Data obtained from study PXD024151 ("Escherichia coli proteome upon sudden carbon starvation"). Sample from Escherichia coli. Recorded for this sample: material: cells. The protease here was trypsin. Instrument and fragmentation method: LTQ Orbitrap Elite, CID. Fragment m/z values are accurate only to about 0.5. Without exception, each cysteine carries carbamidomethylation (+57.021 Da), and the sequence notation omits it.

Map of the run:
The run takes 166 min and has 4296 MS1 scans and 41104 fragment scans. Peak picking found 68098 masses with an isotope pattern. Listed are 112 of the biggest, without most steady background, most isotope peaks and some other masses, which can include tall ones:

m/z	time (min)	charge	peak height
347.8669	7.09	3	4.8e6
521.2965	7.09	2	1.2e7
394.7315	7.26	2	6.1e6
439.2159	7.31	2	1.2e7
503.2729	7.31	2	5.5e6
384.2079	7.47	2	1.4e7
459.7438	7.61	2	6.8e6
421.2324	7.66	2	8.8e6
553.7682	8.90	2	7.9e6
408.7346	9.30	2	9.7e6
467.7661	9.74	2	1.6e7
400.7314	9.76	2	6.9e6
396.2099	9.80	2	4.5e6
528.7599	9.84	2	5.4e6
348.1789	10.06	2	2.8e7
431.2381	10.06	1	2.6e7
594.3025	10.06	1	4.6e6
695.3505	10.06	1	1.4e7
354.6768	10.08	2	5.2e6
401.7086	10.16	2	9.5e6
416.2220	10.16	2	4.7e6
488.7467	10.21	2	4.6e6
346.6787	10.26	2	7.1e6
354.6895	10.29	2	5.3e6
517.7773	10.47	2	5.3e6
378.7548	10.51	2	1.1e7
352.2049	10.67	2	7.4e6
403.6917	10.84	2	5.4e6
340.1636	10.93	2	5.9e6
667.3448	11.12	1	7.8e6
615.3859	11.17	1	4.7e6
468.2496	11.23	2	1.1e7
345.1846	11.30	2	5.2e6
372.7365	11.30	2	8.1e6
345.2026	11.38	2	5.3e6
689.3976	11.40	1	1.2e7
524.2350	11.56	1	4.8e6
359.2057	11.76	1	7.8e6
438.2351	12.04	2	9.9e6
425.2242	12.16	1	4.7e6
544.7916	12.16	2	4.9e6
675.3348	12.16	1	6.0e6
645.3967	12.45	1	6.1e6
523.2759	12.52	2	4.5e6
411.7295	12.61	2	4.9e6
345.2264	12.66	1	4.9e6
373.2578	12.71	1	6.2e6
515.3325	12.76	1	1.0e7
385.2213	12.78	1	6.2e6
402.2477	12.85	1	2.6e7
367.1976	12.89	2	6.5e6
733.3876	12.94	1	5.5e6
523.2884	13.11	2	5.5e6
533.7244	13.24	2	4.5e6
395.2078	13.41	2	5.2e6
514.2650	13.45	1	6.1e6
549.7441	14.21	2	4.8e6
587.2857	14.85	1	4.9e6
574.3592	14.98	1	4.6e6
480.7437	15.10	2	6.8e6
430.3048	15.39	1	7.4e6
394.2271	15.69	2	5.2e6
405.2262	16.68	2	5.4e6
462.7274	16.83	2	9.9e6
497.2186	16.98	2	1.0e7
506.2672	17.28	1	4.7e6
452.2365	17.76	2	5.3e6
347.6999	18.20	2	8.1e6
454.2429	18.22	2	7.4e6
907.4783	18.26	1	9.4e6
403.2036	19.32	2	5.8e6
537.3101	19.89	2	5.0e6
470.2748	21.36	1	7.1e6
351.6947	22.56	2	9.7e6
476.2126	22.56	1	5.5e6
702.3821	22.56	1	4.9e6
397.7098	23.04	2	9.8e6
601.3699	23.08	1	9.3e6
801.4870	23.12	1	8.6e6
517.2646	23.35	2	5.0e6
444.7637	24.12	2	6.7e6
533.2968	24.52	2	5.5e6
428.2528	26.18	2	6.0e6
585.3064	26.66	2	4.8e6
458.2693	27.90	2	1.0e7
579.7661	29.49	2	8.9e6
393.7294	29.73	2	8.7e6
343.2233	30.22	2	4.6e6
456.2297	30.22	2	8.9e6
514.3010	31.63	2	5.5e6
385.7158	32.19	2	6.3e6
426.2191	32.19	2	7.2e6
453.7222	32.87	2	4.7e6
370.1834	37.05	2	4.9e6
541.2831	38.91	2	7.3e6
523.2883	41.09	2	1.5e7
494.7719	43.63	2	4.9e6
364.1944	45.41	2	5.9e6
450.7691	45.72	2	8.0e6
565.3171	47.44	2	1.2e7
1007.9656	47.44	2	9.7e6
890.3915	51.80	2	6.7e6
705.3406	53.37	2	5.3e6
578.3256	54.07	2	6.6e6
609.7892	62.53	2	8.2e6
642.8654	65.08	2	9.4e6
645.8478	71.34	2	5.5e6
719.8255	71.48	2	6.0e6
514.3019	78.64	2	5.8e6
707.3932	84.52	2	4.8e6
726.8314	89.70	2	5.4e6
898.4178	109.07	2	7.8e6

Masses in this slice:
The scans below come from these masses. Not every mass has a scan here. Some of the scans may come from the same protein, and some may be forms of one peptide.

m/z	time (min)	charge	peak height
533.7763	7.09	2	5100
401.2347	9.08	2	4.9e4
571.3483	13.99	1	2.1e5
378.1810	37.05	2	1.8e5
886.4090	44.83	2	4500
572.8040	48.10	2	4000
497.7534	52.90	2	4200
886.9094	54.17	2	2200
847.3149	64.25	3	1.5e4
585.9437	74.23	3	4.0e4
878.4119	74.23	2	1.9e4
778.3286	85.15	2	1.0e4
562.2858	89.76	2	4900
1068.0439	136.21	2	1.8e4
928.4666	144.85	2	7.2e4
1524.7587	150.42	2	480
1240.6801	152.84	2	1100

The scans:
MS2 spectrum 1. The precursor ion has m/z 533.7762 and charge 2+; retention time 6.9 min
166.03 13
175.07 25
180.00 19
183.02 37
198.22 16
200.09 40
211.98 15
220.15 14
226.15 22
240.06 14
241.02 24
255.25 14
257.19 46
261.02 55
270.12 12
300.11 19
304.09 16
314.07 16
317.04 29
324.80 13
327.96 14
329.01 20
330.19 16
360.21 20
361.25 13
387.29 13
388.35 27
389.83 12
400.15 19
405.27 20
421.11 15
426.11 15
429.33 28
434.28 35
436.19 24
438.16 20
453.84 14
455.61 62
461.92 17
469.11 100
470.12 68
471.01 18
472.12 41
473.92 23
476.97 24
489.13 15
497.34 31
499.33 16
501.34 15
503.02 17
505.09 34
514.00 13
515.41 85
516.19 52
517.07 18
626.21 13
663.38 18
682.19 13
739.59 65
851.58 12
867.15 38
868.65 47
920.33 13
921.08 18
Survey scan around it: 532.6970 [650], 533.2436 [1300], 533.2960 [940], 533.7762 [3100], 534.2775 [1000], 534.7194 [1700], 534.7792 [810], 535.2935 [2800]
Interpretation: AQGAGGQHVNK
Reliability: 99%
From: Peptidyl-tRNA hydrolase ArfB (arfB, P40711)
Interpreted peaks: 739.59 = y7; 261.02 = y2; 257.19 = b3; 200.09 = b2; 183.02 = b2-NH3; 434.28 = y9 2+; 497.34 = y4; 360.21 = y3; 300.11 = a4; 240.06 = b3-NH3; 920.33 = b10; 682.19 = y6

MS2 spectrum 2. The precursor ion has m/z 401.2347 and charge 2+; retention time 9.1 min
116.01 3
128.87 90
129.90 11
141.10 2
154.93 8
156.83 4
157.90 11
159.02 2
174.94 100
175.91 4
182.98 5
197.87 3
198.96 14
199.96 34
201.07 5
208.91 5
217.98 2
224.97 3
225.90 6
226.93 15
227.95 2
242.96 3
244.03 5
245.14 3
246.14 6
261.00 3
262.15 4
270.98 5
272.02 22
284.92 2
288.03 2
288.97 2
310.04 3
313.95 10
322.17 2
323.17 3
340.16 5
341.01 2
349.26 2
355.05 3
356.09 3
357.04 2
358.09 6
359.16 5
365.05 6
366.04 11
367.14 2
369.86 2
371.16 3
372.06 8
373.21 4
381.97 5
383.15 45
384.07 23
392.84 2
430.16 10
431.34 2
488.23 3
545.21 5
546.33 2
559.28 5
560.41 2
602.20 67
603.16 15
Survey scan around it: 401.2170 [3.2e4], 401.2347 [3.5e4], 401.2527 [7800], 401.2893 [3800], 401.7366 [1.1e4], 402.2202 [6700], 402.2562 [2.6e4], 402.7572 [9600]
Interpretation: AKGDALAR
Reliability: 99%
From: Phosphoribosylformylglycinamidine synthase (purL, P15254)
Interpreted peaks: 174.94 = y1; 602.20 = y6; 199.96 = b2; 603.16 = y6 isotope; 157.90 = y1-NH3; 430.16 = y4; 372.06 = b4; 246.14 = y2; 182.98 = b2-NH3; 359.16 = y3; 545.21 = y5; 355.05 = b4-NH3; 546.33 = y5 isotope; 431.34 = y4 isotope

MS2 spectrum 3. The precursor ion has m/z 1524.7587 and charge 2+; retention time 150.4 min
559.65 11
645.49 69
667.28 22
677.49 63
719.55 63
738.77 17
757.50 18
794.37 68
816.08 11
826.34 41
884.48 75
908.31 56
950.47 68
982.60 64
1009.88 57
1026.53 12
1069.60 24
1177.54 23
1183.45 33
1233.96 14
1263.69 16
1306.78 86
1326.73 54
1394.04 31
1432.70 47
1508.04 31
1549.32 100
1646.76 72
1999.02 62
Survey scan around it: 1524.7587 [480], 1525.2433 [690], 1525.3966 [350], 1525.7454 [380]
Interpretation: none found

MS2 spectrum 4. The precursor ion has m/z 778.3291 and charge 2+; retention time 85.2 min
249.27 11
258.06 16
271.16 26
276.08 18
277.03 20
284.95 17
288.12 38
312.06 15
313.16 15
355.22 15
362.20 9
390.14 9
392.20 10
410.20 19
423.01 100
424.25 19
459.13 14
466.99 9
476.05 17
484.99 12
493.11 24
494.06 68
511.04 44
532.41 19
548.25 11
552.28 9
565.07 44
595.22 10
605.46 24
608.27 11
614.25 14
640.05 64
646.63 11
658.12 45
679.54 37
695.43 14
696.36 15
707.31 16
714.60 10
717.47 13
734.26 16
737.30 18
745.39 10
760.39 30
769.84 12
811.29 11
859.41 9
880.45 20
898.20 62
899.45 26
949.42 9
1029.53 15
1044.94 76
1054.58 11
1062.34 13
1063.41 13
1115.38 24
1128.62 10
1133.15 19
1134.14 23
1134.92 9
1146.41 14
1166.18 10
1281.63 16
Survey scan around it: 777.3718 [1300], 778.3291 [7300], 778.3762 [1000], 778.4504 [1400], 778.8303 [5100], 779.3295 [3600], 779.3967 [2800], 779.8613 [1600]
Interpretation: [-17.0265]-QSPNTM[+15.9949]SDMAAFEK
Reliability: 99%
From: Cytochrome bo(3) ubiquinol oxidase subunit 2 (cyoA, P0ABJ1)
Interpreted peaks: 423.01 = y3; 1044.94 = y9; 494.06 = y4; 640.05 = b6-H2O; 898.20 = y8; 658.12 = b6; 511.04 = b5; 565.07 = y5; 679.54 = y12 2+; 493.11 = b5-H2O; 410.20 = b4; 1133.15 = b11; 276.08 = y2; 476.05 = y4-H2O; 258.06 = y2-H2O; 696.36 = y6; 1146.41 = y10; 1062.34 = b10; 811.29 = y7

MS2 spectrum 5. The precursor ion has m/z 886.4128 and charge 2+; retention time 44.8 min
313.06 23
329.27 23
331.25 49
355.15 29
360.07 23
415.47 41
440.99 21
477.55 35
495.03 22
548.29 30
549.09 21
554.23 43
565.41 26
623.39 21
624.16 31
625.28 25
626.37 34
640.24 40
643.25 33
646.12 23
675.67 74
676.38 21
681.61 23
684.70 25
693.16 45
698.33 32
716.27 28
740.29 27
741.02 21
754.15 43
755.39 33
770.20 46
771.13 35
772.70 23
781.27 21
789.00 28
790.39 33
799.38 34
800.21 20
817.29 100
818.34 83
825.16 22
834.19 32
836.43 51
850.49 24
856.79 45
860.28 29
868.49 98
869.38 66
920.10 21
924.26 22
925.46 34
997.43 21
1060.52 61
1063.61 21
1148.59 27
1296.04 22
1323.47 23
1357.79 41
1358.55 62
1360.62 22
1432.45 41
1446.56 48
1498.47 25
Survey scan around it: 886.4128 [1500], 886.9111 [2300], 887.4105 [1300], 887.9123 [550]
Interpretation: AKQSPNTMSDM[+15.9949]AAFEK
Reliability: 70%
Other candidates: AKQSPNTM[+15.9949]SDMAAFEK (15%)
The peaks do not settle the modification site.
From: Cytochrome bo(3) ubiquinol oxidase subunit 2 (cyoA, P0ABJ1)
Interpreted peaks (best match): 675.67 = b13 2+; 1060.52 = b10; 415.47 = b4; 1357.79 = y12; 626.37 = b6; 548.29 = y5-NH3; 565.41 = y5

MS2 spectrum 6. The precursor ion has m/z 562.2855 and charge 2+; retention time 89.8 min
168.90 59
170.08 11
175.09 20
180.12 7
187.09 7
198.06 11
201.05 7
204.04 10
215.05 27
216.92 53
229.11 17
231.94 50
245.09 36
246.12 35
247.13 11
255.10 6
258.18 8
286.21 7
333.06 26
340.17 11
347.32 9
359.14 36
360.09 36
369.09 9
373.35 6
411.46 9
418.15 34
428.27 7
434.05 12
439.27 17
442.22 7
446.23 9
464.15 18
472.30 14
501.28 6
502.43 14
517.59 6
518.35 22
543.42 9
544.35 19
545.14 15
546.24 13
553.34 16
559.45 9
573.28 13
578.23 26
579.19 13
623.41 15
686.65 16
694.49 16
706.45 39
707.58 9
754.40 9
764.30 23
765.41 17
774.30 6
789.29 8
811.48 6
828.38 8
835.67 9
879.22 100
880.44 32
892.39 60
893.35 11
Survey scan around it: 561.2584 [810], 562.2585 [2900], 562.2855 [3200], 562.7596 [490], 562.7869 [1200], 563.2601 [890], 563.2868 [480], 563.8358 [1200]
Interpretation: ACGEFSLIAR
Reliability: 99%
From: Thiamine-monophosphate kinase (thiL, Q8XE87)
Interpreted peaks: 892.39 = y8; 231.94 = b2; 706.45 = y6; 359.14 = y3; 418.15 = b4; 175.09 = y1; 229.11 = y2-NH3; 553.34 = precursor-H2O 2+; 472.30 = y4; 893.35 = y8 isotope; 204.04 = a2; 559.45 = y5; 707.58 = y6 isotope

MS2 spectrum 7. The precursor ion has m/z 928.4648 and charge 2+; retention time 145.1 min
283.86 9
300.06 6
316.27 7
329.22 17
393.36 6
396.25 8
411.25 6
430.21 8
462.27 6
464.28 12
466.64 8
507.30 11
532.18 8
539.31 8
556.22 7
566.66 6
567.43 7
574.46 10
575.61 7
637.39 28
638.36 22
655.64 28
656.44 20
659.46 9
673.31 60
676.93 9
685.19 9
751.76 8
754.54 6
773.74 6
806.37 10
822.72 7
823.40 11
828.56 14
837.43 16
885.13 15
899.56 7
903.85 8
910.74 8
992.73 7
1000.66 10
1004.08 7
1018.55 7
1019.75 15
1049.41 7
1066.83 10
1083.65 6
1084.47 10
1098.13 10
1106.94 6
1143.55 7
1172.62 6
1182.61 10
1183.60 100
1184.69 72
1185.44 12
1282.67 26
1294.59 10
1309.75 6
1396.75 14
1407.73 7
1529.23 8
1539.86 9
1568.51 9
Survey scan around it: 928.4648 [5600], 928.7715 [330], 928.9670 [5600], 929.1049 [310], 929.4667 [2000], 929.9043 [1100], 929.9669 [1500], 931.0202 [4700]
Interpretation: ASTSINVPDPTPFVTYF
Reliability: 90%
From: Putative NAD(P)H nitroreductase YdjA (ydjA, P0ACY2)
Interpreted peaks: 1183.60 = y10; 1184.69 = y10 isotope; 673.31 = b7; 1282.67 = y11; 329.22 = y2 or b4-H2O; 1396.75 = y12; 574.46 = b6; 430.21 = y3; 556.22 = b6-H2O; 1083.65 = b11; 1309.75 = b13-H2O

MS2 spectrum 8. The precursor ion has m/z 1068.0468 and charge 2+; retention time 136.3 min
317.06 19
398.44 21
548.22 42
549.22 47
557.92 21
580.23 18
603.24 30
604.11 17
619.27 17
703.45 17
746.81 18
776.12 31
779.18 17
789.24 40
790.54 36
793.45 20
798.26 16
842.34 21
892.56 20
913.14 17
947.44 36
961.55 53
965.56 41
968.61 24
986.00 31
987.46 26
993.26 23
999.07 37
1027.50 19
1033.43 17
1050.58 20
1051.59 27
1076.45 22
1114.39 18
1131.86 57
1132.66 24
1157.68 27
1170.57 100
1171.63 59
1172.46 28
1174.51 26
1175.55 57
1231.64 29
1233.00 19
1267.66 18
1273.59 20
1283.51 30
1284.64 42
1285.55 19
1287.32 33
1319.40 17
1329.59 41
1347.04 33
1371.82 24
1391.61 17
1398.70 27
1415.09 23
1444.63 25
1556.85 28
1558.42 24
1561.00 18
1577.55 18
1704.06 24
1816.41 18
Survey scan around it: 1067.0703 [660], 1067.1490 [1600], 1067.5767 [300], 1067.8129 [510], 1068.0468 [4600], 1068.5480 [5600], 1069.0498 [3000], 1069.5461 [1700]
Interpretation: SQSEFDSALPNGIGLAPYLR
Reliability: 90%
From: HTH-type transcriptional regulator RpiR (rpiR, P0ACS7)
Interpreted peaks: 1170.57 = y11; 1171.63 = y11 isotope; 548.22 = y4; 965.56 = b9; 789.24 = y7; 947.44 = b9-H2O; 1283.51 = y12; 1556.85 = y15; 1704.06 = y16; 779.18 = y15 2+; 619.27 = y5

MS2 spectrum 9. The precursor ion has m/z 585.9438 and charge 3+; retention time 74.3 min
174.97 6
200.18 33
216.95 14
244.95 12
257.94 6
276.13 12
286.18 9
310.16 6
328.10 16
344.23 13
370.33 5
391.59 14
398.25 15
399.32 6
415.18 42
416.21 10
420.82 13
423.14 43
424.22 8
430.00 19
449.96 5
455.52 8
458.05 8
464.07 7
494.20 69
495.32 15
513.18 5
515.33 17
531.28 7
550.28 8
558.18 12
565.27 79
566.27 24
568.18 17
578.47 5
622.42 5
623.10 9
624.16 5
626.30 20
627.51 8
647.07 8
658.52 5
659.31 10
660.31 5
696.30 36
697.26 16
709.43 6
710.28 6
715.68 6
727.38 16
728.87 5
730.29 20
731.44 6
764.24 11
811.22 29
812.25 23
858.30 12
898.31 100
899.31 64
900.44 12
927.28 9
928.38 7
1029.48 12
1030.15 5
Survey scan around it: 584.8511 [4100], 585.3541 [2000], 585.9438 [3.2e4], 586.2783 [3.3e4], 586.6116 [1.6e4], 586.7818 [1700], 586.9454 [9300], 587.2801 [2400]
Compared with scan 4, this peptide measures about 200.17 Da heavier. Shared peaks include scan 4's y2, y3, y4, y5, y6, y7 and y8. Moved by the same mass: scan 4's b6 to 858.30 (b8 here).
Interpretation: AKQSPNTMSDMAAFEK
Reliability: 99%
From: Cytochrome bo(3) ubiquinol oxidase subunit 2 (cyoA, P0ABJ1)
Interpreted peaks: 898.31 = y8; 565.27 = y5; 494.20 = y4; 899.31 = y8 isotope; 423.14 = y3; 415.18 = b4; 696.30 = y6; 200.18 = b2; 811.22 = y7; 566.27 = y5 isotope; 626.30 = b6; 430.00 = b8 2+; 515.33 = y9 2+; 697.26 = y6 isotope; 727.38 = b7; 328.10 = b3; 495.32 = y4 isotope; 420.82 = b8-H2O 2+; 1029.48 = y9; 276.13 = y2; 858.30 = b8; 416.21 = b4 isotope; 424.22 = y3 isotope; 310.16 = b3-H2O

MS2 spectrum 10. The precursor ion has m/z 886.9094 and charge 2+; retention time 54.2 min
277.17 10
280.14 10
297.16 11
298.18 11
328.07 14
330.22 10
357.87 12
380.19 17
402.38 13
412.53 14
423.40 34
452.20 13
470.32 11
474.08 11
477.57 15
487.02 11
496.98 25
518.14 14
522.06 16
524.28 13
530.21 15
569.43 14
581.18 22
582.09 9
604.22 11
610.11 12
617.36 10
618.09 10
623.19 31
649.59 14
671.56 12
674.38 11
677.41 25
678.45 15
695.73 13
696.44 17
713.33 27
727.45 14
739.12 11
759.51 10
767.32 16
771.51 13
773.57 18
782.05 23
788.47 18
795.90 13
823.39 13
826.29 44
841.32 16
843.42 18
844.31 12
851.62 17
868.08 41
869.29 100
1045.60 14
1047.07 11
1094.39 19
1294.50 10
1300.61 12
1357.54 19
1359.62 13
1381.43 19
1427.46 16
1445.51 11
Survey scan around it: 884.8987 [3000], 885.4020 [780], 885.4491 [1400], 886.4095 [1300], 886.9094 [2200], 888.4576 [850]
Interpretation: AKQSPNTM[+15.9949]SDMAAFEK as its M+1 isotope
Reliability: 35%
From: Cytochrome bo(3) ubiquinol oxidase subunit 2 (cyoA, P0ABJ1), if the peptide is right
Interpreted peaks: 423.40 = y3; 1357.54 = y12; 696.44 = y6; 727.45 = b7; 328.07 = b3; 1045.60 = y9

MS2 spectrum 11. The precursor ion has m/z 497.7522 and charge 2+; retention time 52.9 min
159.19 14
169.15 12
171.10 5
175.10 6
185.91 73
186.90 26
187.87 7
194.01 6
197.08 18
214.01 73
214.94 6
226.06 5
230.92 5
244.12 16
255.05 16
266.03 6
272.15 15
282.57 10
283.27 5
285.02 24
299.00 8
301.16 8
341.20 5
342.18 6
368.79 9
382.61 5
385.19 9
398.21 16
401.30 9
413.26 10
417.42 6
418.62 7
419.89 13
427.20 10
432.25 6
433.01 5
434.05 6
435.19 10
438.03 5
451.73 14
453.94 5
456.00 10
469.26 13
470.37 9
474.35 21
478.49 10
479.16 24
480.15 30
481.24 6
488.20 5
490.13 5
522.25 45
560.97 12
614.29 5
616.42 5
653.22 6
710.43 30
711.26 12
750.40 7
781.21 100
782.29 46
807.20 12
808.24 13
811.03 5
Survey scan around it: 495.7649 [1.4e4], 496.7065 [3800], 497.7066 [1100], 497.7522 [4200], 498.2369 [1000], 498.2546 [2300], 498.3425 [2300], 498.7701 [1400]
Interpretation: NVAGYDLSR
Reliability: 95%
From: Glycolate oxidase subunit GlcE (glcE, P52073)
Interpreted peaks: 781.21 = y7; 214.01 = b2; 185.91 = a2; 782.29 = y7 isotope; 710.43 = y6; 285.02 = b3; 197.08 = b2-NH3; 244.12 = y2-H2O; 711.26 = y6 isotope; 653.22 = y5; 342.18 = b4; 175.10 = y1; 490.13 = y4; 488.20 = b5-NH3

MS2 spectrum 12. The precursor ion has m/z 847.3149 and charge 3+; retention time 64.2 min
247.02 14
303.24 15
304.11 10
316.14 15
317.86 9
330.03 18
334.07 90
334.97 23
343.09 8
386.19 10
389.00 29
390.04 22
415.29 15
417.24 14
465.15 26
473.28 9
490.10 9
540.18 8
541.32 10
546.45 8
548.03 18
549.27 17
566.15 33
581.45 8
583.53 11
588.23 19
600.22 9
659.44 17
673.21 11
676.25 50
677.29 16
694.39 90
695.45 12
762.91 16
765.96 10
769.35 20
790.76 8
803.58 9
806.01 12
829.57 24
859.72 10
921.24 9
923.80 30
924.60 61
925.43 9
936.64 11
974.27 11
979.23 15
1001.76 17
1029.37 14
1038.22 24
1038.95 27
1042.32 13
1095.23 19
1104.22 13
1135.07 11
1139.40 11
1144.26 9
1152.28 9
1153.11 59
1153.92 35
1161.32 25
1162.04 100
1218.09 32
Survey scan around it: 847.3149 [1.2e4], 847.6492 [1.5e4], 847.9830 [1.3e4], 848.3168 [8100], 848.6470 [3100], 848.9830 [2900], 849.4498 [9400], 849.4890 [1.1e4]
Interpretation: SMDMTQPEGEHSAHEGM[+15.9949]EGMDMS
Reliability: 98%
From: Cytochrome bo(3) ubiquinol oxidase subunit 2 (cyoA, P0ABJ1)
Interpreted peaks: 694.39 = b6; 334.07 = b3; 676.25 = b6-H2O; 566.15 = b5; 1218.09 = b22 2+; 923.80 = y17 2+; 465.15 = b4; 1161.32 = y21 2+; 1095.23 = b20 2+ or y20-H2O 2+; 677.29 = b6-H2O isotope; 316.14 = b3-H2O; 1029.37 = b19 2+ or y19-H2O 2+; 1104.22 = y20 2+; 695.45 = b6 isotope; 936.64 = b17 2+; 1139.40 = y10; 1152.28 = b21 2+ or y21-H2O 2+; 540.18 = y5

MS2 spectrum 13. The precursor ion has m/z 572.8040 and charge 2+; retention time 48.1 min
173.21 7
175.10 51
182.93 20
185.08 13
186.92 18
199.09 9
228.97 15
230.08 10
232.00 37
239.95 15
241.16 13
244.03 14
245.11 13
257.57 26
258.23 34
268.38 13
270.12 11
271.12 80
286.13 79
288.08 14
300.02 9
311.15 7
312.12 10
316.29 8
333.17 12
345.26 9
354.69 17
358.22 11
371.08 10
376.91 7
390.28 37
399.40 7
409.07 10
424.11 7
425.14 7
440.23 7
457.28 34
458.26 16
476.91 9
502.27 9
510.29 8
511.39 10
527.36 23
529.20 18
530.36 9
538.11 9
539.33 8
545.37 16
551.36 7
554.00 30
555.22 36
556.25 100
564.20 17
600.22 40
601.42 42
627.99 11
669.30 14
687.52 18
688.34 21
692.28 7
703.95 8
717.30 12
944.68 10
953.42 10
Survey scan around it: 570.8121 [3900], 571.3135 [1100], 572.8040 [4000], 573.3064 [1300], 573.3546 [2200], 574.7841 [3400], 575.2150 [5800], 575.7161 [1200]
Interpretation: LSEQSPLGTGR
Reliability: 99%
From: Uncharacterized protein YrbL (yrbL, P64610)
Interpreted peaks: 175.10 = y1; 600.22 = y6; 390.28 = y4; 232.00 = y2; 527.36 = b5-H2O; 687.52 = y7; 545.37 = b5; 333.17 = y3; 944.68 = y9; 312.12 = b3-H2O; 953.42 = b10-NH3; 316.29 = y3-NH3; 173.21 = a2; 399.40 = y8-H2O 2+; 440.23 = b4-H2O

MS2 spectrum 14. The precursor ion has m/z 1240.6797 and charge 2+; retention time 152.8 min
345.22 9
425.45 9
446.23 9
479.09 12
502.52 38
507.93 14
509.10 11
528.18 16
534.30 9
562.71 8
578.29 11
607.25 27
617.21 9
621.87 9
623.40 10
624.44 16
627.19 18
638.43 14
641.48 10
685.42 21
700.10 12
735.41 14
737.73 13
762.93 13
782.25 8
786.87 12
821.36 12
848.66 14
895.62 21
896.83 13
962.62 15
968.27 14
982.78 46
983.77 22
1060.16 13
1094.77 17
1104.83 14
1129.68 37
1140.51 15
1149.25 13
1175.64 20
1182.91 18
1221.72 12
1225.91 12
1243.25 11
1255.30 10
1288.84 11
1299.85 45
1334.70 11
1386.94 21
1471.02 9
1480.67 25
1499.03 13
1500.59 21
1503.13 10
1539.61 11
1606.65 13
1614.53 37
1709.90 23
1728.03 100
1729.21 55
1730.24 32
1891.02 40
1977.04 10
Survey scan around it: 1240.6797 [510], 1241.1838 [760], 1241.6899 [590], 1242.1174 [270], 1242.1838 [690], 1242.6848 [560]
Interpretation: LISEFYPEDSGLFSPLLLNVVK
Reliability: 90%
From: Mannose-6-phosphate isomerase (manA, P00946)
Interpreted peaks: 1728.03 = y16; 1729.21 = y16 isotope; 982.78 = y9; 1299.85 = y12; 1891.02 = y17; 1129.68 = y10; 1480.67 = b13-H2O; 1709.90 = y16-H2O; 983.77 = y9 isotope; 895.62 = y8; 685.42 = y6; 1386.94 = y13; 1094.77 = b9; 735.41 = b6-H2O; 425.45 = b4-H2O; 621.87 = y11 2+; 345.22 = y3

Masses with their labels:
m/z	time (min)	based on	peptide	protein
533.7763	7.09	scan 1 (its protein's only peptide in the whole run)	AQGAGGQHVNK	arfB (rests on one peptide)
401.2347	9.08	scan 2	AKGDALAR	purL
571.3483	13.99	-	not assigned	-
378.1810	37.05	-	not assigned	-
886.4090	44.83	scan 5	AKQSPNTMSDM[+15.9949]AAFEK (site uncertain)	cyoA
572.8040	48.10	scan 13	LSEQSPLGTGR	yrbL
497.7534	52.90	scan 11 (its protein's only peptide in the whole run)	NVAGYDLSR	glcE (rests on one peptide)
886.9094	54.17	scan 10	AKQSPNTM[+15.9949]SDMAAFEK as its M+1 isotope (only a guess)	cyoA, if the peptide is right
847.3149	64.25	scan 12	SMDMTQPEGEHSAHEGM[+15.9949]EGMDMS	cyoA
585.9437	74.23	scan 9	AKQSPNTMSDMAAFEK	cyoA
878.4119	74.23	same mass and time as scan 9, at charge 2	AKQSPNTMSDMAAFEK	cyoA
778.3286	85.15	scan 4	[-17.0265]-QSPNTM[+15.9949]SDMAAFEK	cyoA
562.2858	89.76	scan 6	ACGEFSLIAR	thiL
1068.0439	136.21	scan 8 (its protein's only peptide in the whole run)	SQSEFDSALPNGIGLAPYLR	rpiR (rests on one peptide)
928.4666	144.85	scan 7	ASTSINVPDPTPFVTYF	ydjA
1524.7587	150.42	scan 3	not assigned	-
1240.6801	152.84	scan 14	LISEFYPEDSGLFSPLLLNVVK	manA

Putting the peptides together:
- Scans 4, 5, 9 and 12: 3 peptides of Cytochrome bo(3) ubiquinol oxidase subunit 2 (cyoA, P0ABJ1). These scans cover residues 238-253 and 287-309 of its 315 residues. Scan 10 may belong here too.